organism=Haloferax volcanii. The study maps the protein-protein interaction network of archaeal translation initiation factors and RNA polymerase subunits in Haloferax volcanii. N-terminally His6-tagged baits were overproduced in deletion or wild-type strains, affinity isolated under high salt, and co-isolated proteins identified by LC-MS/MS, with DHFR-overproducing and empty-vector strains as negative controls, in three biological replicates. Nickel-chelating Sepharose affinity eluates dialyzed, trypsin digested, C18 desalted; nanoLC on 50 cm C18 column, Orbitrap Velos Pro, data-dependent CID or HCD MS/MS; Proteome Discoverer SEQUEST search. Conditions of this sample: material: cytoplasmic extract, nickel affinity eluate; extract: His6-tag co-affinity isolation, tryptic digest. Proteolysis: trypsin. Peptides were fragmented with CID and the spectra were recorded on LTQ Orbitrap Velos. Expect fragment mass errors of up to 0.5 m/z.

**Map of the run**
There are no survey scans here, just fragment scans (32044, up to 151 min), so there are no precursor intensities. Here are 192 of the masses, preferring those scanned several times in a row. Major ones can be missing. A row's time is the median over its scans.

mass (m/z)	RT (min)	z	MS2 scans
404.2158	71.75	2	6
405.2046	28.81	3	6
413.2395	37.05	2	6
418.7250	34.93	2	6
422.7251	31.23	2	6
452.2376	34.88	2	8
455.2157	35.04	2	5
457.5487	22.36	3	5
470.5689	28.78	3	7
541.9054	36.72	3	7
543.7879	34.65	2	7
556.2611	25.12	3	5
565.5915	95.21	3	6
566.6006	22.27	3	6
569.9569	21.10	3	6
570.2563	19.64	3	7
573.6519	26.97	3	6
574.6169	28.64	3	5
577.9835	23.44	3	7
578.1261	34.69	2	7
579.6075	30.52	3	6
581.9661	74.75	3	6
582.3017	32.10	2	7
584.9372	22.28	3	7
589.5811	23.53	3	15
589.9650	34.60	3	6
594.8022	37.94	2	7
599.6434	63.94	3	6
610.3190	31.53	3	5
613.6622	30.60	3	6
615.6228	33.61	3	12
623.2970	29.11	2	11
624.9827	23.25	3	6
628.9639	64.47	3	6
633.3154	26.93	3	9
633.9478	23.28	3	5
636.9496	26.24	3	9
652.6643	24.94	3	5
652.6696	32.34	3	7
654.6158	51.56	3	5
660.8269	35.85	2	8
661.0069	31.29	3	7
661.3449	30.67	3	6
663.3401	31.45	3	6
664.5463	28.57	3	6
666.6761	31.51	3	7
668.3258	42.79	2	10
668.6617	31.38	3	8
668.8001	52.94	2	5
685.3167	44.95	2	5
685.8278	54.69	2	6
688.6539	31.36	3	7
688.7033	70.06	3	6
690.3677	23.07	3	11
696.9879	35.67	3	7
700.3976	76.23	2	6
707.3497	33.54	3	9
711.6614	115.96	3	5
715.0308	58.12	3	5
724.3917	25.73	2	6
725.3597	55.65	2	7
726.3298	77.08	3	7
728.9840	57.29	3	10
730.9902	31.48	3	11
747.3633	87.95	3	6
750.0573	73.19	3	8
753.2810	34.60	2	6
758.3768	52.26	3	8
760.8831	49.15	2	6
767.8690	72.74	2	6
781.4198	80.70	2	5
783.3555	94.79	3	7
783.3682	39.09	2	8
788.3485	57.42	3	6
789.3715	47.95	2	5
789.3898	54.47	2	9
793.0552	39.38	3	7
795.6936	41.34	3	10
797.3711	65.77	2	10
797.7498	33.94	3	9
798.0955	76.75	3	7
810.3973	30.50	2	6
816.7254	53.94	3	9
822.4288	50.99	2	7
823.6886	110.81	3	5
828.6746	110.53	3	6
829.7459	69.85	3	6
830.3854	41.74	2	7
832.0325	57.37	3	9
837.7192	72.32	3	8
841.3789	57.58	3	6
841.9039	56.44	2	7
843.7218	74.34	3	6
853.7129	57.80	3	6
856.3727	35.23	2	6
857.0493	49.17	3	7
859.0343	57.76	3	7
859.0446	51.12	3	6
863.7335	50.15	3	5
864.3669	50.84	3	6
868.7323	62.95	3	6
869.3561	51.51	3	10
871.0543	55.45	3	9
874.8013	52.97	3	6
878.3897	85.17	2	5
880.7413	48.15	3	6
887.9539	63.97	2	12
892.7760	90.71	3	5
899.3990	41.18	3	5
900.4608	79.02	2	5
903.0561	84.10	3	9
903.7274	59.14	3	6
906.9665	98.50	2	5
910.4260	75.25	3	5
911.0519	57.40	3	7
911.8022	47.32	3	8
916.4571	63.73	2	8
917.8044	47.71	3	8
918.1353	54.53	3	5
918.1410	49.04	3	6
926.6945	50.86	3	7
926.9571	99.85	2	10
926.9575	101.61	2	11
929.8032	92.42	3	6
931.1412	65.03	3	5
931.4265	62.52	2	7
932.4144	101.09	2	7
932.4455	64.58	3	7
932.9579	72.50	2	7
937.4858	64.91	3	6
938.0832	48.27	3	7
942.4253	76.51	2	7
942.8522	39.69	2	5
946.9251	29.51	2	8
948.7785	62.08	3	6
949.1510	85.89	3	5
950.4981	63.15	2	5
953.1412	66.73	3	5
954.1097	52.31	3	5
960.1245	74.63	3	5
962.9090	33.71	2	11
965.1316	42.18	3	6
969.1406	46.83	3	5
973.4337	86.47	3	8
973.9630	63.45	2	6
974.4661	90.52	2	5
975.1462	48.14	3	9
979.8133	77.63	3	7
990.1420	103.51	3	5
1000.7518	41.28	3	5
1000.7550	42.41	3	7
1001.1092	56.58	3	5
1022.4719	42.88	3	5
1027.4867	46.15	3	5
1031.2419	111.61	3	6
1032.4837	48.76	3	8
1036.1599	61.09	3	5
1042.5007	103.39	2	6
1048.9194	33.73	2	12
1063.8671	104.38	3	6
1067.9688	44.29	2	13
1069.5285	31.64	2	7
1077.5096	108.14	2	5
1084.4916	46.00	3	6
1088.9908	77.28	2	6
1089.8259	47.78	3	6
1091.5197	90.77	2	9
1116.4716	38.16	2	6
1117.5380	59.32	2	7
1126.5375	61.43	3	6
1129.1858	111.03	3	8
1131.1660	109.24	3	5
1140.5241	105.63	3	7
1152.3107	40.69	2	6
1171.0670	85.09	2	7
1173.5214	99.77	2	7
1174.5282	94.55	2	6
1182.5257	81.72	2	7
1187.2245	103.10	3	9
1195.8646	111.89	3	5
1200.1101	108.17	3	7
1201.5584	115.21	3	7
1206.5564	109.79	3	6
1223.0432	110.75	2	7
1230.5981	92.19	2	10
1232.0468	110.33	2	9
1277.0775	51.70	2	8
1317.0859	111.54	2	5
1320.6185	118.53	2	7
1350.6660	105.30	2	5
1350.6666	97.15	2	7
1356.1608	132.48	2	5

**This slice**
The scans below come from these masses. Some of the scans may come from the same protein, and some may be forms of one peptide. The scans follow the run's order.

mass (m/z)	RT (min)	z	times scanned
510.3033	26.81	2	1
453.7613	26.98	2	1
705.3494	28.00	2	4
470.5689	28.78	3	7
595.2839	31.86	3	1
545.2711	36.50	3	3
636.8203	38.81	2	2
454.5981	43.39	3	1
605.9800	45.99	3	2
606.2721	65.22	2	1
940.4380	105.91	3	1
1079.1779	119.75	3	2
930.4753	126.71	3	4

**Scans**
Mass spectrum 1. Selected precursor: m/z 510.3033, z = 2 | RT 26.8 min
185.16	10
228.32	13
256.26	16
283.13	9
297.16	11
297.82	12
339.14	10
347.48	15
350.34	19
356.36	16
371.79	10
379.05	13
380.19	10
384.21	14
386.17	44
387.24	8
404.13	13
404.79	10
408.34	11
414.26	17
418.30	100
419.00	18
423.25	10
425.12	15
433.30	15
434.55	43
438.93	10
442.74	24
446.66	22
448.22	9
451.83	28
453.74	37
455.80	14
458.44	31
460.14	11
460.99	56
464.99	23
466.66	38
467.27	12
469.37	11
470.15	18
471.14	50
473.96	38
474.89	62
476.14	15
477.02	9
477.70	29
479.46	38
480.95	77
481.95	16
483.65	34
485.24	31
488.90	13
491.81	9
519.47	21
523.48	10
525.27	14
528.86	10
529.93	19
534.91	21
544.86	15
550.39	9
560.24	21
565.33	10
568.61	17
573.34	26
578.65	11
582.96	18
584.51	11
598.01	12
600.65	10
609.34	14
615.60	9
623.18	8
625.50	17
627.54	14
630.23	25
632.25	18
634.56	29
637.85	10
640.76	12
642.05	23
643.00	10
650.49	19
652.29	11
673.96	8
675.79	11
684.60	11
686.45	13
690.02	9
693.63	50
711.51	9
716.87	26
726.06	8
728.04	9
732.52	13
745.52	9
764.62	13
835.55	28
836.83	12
Peptide: IAAAGLHPAAK - near certain
Protein: Glutamate--cysteine ligase (gshA, D4GZN2)
Assignments:
* 386.17 = y4
* 523.48 = y5
* 693.63 = y7
* 764.62 = y8
* 835.55 = y9
* 418.30 = y9(2+)
* 453.74 = y10(2+)
* 185.16 = b2
* 256.26 = b3
* 384.21 = b5
* 634.56 = b7
* 479.46 = b6-H2O
* 228.32 = a3
* 387.24 = y4 iso1

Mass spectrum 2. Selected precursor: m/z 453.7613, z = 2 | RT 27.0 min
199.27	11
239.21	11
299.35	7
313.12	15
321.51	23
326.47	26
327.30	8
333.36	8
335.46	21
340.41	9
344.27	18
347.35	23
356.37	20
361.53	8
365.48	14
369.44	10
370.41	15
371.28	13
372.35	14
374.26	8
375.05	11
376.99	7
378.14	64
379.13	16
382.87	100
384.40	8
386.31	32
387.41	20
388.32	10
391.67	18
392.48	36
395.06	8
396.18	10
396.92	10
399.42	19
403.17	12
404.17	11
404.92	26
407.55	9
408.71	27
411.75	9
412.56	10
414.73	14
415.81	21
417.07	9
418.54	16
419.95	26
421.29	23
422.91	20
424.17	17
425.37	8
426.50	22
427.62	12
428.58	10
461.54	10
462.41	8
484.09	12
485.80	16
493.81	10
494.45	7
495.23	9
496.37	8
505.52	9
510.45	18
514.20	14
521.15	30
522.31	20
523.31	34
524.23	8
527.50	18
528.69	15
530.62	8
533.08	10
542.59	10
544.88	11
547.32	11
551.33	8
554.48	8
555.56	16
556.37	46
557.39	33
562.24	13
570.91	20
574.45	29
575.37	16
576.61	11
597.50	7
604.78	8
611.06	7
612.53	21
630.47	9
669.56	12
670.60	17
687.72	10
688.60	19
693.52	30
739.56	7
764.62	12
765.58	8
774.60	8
Peptide: AAAGLHPAAK - toss-up
Protein: Glutamate--cysteine ligase (gshA, D4GZN2), if the peptide is right
Assignments:
* 386.31 = y4
* 523.31 = y5
* 693.52 = y7
* 764.62 = y8
* 382.87 = y8(2+)
* 384.40 = b5
* 521.15 = b6
* 524.23 = y5 iso1

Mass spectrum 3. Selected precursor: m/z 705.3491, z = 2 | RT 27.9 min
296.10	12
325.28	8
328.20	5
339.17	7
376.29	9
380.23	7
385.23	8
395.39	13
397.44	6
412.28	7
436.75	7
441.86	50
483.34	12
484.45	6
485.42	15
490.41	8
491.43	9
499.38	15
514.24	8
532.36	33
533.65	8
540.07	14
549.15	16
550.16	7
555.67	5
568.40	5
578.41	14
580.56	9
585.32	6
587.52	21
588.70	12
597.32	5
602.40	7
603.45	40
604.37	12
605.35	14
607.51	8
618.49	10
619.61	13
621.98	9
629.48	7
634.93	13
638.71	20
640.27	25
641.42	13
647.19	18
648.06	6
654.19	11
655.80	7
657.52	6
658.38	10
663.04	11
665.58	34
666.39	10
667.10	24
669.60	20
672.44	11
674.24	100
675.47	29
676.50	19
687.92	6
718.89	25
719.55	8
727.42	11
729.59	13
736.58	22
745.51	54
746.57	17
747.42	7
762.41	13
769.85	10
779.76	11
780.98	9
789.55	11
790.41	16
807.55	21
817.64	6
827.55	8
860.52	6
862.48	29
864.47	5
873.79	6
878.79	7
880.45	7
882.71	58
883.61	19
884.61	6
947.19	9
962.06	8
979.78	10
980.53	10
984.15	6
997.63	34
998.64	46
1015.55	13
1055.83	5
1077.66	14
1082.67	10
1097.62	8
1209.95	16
Peptide: EALVDHAAAHGYR - near certain
Protein: Glutamate--cysteine ligase (gshA, D4GZN2)
Assignments:
* 532.36 = y4
* 603.45 = y5
* 745.51 = y7
* 882.71 = y8
* 441.86 = y8(2+)
* 997.63 = y9
* 549.15 = y10(2+)
* 665.58 = b6
* 736.58 = b7
* 807.55 = b8
* 1015.55 = b10
* 657.52 = y6-NH3
* 980.53 = y9-NH3
* 789.55 = b8-H2O
* 860.52 = b9-H2O
* 395.39 = b4-H2O or y3
* 604.37 = y5 iso1
* 666.39 = b6 iso1
* 746.57 = y7 iso1
* 883.61 = y8 iso1

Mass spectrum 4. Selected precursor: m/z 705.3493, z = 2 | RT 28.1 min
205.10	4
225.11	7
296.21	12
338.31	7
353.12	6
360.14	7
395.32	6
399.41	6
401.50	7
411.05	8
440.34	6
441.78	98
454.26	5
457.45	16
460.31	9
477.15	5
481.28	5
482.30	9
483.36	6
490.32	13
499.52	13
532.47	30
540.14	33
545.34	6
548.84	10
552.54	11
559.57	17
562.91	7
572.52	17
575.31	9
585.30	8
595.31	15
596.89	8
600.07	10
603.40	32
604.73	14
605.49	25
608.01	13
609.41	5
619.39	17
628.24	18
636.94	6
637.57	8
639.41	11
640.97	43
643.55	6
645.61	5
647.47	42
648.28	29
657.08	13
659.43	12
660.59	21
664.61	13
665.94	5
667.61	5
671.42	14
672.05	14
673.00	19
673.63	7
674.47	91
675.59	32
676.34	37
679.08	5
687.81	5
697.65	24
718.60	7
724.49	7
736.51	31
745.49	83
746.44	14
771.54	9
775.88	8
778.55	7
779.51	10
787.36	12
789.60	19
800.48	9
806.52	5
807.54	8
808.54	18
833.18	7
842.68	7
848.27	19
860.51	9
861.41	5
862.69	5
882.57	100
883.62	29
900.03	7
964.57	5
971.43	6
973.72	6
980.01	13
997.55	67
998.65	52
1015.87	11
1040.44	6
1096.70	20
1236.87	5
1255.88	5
Same precursor as scan 3 and at about the same time. The peaks in common include scan 3's b8, y4, y5, y7, y8, y8(2+), y9 and y10(2+).
Peptide: EALVDHAAAHGYR - near certain
Protein: Glutamate--cysteine ligase (gshA, D4GZN2)
Assignments:
* 338.31 = y2
* 532.47 = y4
* 603.40 = y5
* 674.47 = y6
* 745.49 = y7
* 882.57 = y8
* 441.78 = y8(2+)
* 997.55 = y9
* 1096.70 = y10
* 548.84 = y10(2+)
* 605.49 = y11(2+)
* 640.97 = y12(2+)
* 736.51 = b7
* 807.54 = b8
* 296.21 = b3-H2O
* 647.47 = b6-H2O
* 718.60 = b7-H2O
* 789.60 = b8-H2O
* 860.51 = b9-H2O
* 779.51 = a8
* 499.52 = y9(2+) or b10-H2O(2+)
* 675.59 = y6 iso1
* 746.44 = y7 iso1
* 861.41 = b9-H2O iso1
* 883.62 = y8 iso1
* 998.65 = y9 iso1

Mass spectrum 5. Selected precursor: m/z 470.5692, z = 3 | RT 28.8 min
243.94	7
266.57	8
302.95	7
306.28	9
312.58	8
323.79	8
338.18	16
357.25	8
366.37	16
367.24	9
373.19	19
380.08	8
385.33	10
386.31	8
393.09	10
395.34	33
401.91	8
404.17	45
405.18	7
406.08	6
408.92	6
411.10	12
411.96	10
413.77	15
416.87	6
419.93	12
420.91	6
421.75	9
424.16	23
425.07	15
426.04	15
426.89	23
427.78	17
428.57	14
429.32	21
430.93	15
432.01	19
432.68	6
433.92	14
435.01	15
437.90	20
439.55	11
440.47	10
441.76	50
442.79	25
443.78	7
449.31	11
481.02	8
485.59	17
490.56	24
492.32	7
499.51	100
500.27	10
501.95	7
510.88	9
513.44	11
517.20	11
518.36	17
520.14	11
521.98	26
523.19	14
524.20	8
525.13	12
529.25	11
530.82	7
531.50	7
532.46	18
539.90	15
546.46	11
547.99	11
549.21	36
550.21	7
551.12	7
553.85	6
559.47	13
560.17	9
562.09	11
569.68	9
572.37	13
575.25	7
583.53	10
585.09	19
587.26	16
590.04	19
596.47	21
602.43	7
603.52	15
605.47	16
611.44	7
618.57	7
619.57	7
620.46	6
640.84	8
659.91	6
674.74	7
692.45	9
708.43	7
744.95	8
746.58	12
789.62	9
Same neutral mass as scan 4, at another charge. The peaks in common include that scan's y4, y5, y8(2+), y10(2+) and y11(2+).
Peptide: EALVDHAAAHGYR - near certain
Protein: Glutamate--cysteine ligase (gshA, D4GZN2)
Assignments:
* 395.34 = y3
* 532.46 = y4
* 603.52 = y5
* 441.76 = y8(2+)
* 499.51 = y9(2+)
* 549.21 = y10(2+)
* 605.47 = y11(2+)
* 618.57 = b12(2+)
* 404.17 = b8(2+) or y11(3+)

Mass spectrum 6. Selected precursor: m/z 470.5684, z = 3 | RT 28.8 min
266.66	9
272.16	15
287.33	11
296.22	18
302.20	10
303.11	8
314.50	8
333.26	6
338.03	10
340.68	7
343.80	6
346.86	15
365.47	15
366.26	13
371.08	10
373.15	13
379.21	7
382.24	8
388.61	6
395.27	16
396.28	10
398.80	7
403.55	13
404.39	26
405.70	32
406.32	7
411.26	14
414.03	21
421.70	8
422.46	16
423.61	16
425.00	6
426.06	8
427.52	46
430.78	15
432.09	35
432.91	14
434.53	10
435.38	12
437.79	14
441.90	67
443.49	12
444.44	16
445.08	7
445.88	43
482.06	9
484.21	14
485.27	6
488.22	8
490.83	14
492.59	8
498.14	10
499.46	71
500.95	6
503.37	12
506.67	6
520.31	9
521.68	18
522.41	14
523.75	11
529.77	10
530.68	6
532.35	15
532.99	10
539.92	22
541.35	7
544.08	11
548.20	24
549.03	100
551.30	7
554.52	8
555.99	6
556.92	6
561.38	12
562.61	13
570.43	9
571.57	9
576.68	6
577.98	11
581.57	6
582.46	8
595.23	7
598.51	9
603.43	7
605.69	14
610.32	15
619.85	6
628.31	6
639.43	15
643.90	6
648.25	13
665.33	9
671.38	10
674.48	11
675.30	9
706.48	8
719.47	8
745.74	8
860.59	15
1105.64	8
Same neutral mass as scan 3, at another charge. The peaks in common include that scan's b6, y4, y5, y8(2+) and y10(2+).
Peptide: EALVDHAAAHGYR - near certain
Protein: Glutamate--cysteine ligase (gshA, D4GZN2)
Assignments:
* 532.35 = y4
* 603.43 = y5
* 674.48 = y6
* 373.15 = y7(2+)
* 441.90 = y8(2+)
* 499.46 = y9(2+)
* 549.03 = y10(2+)
* 427.52 = y12(3+)
* 665.33 = b6
* 404.39 = b8(2+)
* 296.22 = b3-H2O
* 338.03 = y2 or y6(2+)
* 395.27 = y3 or b4-H2O

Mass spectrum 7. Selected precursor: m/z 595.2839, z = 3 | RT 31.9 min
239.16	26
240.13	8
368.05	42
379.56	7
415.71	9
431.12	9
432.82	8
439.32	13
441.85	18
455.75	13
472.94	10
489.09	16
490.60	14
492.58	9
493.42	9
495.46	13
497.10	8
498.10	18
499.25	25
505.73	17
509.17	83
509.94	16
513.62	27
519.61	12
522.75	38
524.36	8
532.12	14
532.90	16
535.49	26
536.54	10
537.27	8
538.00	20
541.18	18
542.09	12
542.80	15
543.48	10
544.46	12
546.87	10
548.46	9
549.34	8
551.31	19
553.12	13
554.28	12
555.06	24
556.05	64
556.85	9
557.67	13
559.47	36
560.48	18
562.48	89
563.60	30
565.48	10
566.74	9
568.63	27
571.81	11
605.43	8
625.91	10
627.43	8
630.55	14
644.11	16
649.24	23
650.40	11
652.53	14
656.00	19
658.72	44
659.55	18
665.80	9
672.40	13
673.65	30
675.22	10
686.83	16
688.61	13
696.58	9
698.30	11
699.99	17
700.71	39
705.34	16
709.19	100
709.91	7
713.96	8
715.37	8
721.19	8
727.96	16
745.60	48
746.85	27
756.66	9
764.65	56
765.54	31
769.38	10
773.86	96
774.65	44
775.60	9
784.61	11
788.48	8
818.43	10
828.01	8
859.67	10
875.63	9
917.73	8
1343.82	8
Peptide: THEAGYENHSVAEIAR - near certain
Protein: Tryptophanase (JK351_06510, A0A8T5C237)
Assignments:
* 559.47 = y5
* 658.72 = y6
* 745.60 = y7
* 441.85 = y8(2+)
* 499.25 = y9(2+)
* 673.65 = y12(2+)
* 709.19 = y13(2+)
* 773.86 = y14(2+)
* 239.16 = b2
* 368.05 = b3
* 439.32 = b4
* 788.48 = b7
* 649.24 = b12(2+)
* 764.65 = y14-H2O(2+)
* 560.48 = y5 iso1

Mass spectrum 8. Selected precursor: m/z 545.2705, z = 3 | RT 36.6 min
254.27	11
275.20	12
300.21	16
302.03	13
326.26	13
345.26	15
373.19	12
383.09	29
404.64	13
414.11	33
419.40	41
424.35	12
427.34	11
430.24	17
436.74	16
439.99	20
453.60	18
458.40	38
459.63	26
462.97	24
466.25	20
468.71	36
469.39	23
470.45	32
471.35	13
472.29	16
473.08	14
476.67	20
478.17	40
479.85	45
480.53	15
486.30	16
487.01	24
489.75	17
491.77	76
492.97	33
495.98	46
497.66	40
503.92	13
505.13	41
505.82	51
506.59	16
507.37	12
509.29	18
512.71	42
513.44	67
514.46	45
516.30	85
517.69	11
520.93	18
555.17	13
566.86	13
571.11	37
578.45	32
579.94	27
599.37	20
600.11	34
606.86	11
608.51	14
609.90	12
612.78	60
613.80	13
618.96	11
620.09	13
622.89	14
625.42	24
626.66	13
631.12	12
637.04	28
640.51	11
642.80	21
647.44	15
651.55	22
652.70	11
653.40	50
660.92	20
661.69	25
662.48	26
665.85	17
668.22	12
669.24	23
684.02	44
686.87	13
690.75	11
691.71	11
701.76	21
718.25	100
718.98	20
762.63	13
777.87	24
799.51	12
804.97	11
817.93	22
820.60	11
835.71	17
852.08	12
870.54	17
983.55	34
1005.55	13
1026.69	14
Peptide: AQFEHADAITMSGKK - very likely
Protein: Tryptophanase (JK351_06510, A0A8T5C237)
Assignments:
* 275.20 = y2
* 419.40 = y4
* 579.94 = y11(2+)
* 718.25 = y13(2+)
* 983.55 = b9
* 608.51 = b11(2+)

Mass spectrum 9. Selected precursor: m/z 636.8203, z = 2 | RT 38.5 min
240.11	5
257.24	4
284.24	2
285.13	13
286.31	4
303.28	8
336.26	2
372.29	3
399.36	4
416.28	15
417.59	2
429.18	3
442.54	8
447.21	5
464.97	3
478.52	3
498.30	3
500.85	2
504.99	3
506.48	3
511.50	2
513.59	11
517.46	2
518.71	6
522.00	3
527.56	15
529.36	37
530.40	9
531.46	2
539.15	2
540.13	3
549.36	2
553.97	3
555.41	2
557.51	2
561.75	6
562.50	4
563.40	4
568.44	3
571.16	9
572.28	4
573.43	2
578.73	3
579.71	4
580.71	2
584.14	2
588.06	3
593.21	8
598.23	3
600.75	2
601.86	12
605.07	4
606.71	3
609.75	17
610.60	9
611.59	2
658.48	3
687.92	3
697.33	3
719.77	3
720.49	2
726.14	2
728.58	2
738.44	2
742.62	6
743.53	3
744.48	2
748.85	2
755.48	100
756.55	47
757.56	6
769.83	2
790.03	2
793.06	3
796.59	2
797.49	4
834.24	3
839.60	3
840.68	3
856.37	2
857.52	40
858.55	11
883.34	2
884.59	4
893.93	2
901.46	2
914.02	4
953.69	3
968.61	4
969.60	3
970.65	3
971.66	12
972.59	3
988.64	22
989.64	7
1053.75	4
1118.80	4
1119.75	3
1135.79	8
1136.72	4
Peptide: HFSSRLEPVSN - near certain
Protein: Tryptophanase (JK351_06510, A0A8T5C237)
Assignments:
* 416.28 = y4
* 658.48 = y6
* 988.64 = y9
* 1135.79 = y10
* 285.13 = b2
* 372.29 = b3
* 728.58 = b6
* 857.52 = b7
* 1053.75 = b9
* 527.56 = b9(2+)
* 571.16 = b10(2+)
* 797.49 = y7-NH3
* 970.65 = y9-H2O
* 971.66 = y9-NH3
* 257.24 = a2
* 858.55 = b7 iso1
* 972.59 = y9-NH3 iso1
* 989.64 = y9 iso1
* 1136.72 = y10 iso1

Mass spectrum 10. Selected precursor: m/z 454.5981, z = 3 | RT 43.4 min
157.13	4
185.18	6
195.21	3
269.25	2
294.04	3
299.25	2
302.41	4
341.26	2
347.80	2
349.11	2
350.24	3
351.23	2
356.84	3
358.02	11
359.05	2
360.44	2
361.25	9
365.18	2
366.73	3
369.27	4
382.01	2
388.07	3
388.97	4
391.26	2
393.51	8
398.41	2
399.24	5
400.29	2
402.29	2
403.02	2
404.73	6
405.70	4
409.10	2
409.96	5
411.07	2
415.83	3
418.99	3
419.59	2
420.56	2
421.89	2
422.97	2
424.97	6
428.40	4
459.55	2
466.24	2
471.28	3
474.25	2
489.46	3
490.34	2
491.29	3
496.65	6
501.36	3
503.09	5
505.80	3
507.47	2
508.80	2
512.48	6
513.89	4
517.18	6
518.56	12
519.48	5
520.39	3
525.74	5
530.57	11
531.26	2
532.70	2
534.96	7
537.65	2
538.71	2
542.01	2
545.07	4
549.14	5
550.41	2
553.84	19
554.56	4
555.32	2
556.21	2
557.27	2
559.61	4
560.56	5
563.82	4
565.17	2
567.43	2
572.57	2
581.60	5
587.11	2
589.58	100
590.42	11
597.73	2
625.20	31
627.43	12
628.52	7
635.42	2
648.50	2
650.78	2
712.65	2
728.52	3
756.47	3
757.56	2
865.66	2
Compared with scan 1, this peptide measures about 342.18 Da heavier. The peaks in common include that scan's b2. Shifted by that mass, divided by the ion's charge: that scan's y4 to 728.52 (y6 here), y9(2+) to 589.58 (y11(2+) here), y10(2+) to 625.20 (y12(2+) here).
Peptide: IAAAGLHPAAKWR - near certain
Protein: Glutamate--cysteine ligase (gshA, D4GZN2)
Assignments:
* 361.25 = y2
* 728.52 = y6
* 518.56 = y9(2+)
* 553.84 = y10(2+)
* 589.58 = y11(2+)
* 625.20 = y12(2+)
* 185.18 = b2

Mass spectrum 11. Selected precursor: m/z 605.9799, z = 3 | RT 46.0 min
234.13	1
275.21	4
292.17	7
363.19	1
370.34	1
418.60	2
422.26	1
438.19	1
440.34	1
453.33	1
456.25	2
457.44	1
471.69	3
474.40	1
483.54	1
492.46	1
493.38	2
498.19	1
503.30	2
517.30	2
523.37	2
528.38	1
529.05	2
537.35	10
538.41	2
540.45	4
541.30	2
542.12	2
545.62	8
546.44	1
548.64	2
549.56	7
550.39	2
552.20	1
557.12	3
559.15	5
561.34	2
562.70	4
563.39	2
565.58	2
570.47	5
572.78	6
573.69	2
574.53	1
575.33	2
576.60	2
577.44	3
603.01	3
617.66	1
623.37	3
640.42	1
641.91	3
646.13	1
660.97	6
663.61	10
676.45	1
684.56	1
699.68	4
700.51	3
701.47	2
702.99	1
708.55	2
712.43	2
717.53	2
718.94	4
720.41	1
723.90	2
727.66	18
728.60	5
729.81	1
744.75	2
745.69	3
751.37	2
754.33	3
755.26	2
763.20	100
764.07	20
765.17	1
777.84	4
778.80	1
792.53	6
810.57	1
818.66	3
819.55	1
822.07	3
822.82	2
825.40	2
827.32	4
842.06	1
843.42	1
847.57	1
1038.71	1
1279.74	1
Peptide: YQAQLDRIQYPQHR - near certain
Protein: Glutamate--cysteine ligase (gshA, D4GZN2)
Assignments:
* 537.35 = y4
* 549.56 = y8(2+)
* 663.61 = y10(2+)
* 727.66 = y11(2+)
* 763.20 = y12(2+)
* 292.17 = b2
* 275.21 = b2-NH3
* 538.41 = y4 iso1

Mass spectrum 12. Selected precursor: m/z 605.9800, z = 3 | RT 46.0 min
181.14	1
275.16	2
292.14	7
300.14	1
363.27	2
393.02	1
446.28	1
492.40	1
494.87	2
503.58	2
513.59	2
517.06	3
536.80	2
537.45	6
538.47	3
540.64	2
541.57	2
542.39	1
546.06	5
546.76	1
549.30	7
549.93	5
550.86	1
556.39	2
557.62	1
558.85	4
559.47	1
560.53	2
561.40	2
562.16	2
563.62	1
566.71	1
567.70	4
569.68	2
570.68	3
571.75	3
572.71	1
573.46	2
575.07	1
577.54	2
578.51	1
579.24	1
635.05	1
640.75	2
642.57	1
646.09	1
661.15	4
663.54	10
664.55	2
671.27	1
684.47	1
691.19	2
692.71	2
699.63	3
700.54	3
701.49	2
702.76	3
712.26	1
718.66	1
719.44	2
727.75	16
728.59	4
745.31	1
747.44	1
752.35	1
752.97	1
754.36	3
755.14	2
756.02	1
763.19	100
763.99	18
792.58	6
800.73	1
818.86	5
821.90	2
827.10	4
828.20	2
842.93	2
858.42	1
Same precursor as scan 11 and at about the same time. Shared peaks include that scan's b2, y4, y10(2+), y11(2+) and y12(2+).
Peptide: YQAQLDRIQYPQHR - near certain
Protein: Glutamate--cysteine ligase (gshA, D4GZN2)
Assignments:
* 537.45 = y4
* 700.54 = y5
* 663.54 = y10(2+)
* 727.75 = y11(2+)
* 763.19 = y12(2+)
* 827.10 = y13(2+)
* 292.14 = b2
* 719.44 = b6
* 494.87 = b8(2+)
* 701.49 = y5 iso1

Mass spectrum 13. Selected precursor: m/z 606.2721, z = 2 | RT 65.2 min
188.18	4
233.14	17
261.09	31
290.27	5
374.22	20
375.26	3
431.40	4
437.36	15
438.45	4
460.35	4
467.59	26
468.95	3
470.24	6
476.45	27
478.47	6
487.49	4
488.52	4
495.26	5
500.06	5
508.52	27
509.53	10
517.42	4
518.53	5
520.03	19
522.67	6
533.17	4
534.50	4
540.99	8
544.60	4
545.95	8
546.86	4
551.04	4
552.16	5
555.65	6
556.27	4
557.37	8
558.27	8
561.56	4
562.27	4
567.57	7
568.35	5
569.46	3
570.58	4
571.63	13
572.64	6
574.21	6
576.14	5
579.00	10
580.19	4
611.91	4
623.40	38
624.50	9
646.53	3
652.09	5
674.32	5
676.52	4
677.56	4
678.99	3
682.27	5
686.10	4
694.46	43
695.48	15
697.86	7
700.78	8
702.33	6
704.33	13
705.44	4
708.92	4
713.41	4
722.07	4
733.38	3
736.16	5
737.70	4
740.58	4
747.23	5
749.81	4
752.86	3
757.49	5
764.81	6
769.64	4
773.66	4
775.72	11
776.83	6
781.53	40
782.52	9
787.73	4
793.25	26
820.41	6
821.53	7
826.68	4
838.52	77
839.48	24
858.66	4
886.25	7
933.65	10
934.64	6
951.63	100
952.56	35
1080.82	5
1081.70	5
Peptide: MELGSADAFDR - near certain
Protein: Glutamate--cysteine ligase (gshA, D4GZN2)
Assignments:
* 290.27 = y2
* 437.36 = y3
* 508.52 = y4
* 623.40 = y5
* 694.46 = y6
* 781.53 = y7
* 838.52 = y8
* 951.63 = y9
* 476.45 = y9(2+)
* 261.09 = b2
* 374.22 = b3
* 431.40 = b4
* 704.33 = b7
* 933.65 = y9-H2O
* 467.59 = y9-H2O(2+)
* 757.49 = b8-H2O
* 233.14 = a2
* 375.26 = b3 iso1
* 438.45 = y3 iso1
* 509.53 = y4 iso1
* 624.50 = y5 iso1
* 695.48 = y6 iso1
* 705.44 = b7 iso1
* 782.52 = y7 iso1
* 839.48 = y8 iso1
* 952.56 = y9 iso1

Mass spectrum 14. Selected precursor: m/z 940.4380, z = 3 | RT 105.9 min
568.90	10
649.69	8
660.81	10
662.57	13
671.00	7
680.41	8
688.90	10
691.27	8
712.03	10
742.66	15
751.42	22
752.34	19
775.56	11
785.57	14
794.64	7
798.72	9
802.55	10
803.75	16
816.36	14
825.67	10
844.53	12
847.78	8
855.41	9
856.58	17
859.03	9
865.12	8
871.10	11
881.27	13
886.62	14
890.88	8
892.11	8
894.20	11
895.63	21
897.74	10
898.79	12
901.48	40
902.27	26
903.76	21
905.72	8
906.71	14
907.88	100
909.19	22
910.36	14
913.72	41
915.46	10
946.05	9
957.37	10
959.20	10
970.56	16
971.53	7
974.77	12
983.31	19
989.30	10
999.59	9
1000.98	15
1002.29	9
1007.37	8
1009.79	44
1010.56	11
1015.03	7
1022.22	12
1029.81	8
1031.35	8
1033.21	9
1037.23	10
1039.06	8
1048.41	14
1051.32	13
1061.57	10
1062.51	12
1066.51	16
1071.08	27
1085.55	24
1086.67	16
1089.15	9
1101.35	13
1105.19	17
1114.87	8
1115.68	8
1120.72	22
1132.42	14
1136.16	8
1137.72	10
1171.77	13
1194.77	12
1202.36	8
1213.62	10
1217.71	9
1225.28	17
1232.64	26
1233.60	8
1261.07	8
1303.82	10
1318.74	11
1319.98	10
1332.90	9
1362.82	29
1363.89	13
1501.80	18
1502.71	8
Peptide: AKVFENLPNTGM[Oxidation]PTAFDDFEEFQR - near certain
Protein: Glutamate--cysteine ligase (gshA, D4GZN2)
Assignments:
* 855.41 = y6
* 970.56 = y7
* 1085.55 = y8
* 1232.64 = y9
* 1303.82 = y10
* 1501.80 = y12
* 751.42 = y12(2+)
* 1009.79 = y17(2+)
* 1261.07 = y21(2+)
* 802.55 = b7
* 1171.77 = b11
* 1318.74 = b12
* 794.64 = b15(2+)
* 983.31 = b18(2+)
* 971.53 = y7 iso1
* 1086.67 = y8 iso1
* 1233.60 = y9 iso1
* 1502.71 = y12 iso1

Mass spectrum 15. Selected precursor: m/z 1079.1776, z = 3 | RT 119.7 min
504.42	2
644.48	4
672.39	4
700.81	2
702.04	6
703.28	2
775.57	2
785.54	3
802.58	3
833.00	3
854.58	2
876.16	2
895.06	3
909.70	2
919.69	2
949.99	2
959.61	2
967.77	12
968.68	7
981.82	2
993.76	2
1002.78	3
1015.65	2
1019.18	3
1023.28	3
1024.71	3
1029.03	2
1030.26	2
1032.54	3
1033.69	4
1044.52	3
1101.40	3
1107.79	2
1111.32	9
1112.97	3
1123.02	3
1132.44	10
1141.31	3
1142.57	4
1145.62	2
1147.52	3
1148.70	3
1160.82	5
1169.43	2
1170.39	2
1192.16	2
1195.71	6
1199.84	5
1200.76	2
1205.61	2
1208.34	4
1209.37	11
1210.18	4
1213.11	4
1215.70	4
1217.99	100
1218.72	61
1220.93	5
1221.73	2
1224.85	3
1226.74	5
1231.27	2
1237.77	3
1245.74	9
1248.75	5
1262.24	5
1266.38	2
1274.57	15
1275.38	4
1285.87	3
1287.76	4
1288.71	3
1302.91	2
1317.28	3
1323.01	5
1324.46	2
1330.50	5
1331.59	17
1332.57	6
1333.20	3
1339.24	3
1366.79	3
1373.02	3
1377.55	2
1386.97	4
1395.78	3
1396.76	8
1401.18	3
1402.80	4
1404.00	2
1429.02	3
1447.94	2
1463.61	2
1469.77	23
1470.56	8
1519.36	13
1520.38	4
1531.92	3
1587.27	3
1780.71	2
Peptide: AKVFENLPNTGMPTAFDDFEEFQRFER - very likely
Protein: Glutamate--cysteine ligase (gshA, D4GZN2)
Assignments:
* 967.77 = y15(2+)
* 1217.99 = y20(2+)
* 1331.59 = y22(2+)
* 1395.78 = y23(2+)
* 802.58 = b7
* 1112.97 = b20(2+)
* 1209.37 = y20-NH3(2+)
* 1274.57 = y21(2+) or a12

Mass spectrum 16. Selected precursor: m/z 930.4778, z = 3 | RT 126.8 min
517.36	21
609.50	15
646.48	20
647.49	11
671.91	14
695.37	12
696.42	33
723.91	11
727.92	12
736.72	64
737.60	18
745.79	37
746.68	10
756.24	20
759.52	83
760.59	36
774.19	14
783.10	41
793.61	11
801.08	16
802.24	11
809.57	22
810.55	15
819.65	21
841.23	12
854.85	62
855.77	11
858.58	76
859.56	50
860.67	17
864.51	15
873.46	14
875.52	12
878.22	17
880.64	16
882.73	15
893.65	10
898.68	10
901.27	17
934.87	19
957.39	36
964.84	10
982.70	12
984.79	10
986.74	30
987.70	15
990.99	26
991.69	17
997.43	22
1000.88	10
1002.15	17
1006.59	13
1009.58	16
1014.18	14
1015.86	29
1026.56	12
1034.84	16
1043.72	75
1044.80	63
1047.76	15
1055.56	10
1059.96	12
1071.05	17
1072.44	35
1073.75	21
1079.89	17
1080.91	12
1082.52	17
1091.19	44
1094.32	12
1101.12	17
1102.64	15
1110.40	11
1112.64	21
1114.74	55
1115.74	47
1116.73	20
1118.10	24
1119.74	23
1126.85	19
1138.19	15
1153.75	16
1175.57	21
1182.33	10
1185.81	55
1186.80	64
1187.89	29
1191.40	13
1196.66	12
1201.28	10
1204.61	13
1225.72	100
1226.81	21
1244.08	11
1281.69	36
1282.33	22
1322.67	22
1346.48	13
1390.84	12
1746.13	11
Peptide: ILEQELRDDIPTDELEALSGYLEK - very likely
Protein: Probable translation initiation factor IF-2 (infB, A0A8T5C3N7)
Assignments:
* 609.50 = y5
* 696.42 = y6
* 809.57 = y7
* 880.64 = y8
* 1009.58 = y9
* 783.10 = y14(2+)
* 1153.75 = y20(2+)
* 1282.33 = y22(2+)
* 997.43 = b8
* 1112.64 = b9
* 1225.72 = b10
* 1322.67 = b11
* 990.99 = b17(2+)
* 1047.76 = b18(2+)
* 1091.19 = b19(2+)
* 1119.74 = b20(2+)
* 1201.28 = b21(2+)
* 864.51 = b7-H2O
* 810.55 = y7 iso1
* 1226.81 = b10 iso1

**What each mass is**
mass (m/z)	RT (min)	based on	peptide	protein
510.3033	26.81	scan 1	IAAAGLHPAAK	gshA
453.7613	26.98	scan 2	AAAGLHPAAK (only a guess)	gshA, if the peptide is right
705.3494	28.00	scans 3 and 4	EALVDHAAAHGYR	gshA
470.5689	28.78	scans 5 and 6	EALVDHAAAHGYR	gshA
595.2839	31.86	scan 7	THEAGYENHSVAEIAR	Tryptophanase (A0A8T5C237)
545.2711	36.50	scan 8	AQFEHADAITMSGKK	Tryptophanase (A0A8T5C237)
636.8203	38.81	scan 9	HFSSRLEPVSN	Tryptophanase (A0A8T5C237)
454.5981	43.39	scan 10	IAAAGLHPAAKWR	gshA
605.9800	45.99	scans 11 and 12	YQAQLDRIQYPQHR	gshA
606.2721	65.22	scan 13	MELGSADAFDR	gshA
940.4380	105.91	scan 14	AKVFENLPNTGM[Oxidation]PTAFDDFEEFQR	gshA
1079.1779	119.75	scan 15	AKVFENLPNTGMPTAFDDFEEFQRFER	gshA
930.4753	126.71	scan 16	ILEQELRDDIPTDELEALSGYLEK	infB

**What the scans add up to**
- Scans 1, 3, 4, 5, 6, 10, 11, 12, 13, 14 and 15: 7 peptides of Glutamate--cysteine ligase (gshA, D4GZN2). These scans cover residues 1-11, 82-107, 117-130 and 184-210 of its 358 residues. Scan 2 may belong here too.
- Scans 7, 8 and 9: 3 peptides of Tryptophanase (JK351_06510, A0A8T5C237). These scans cover residues 223-253 and 438-448 of its 448 residues.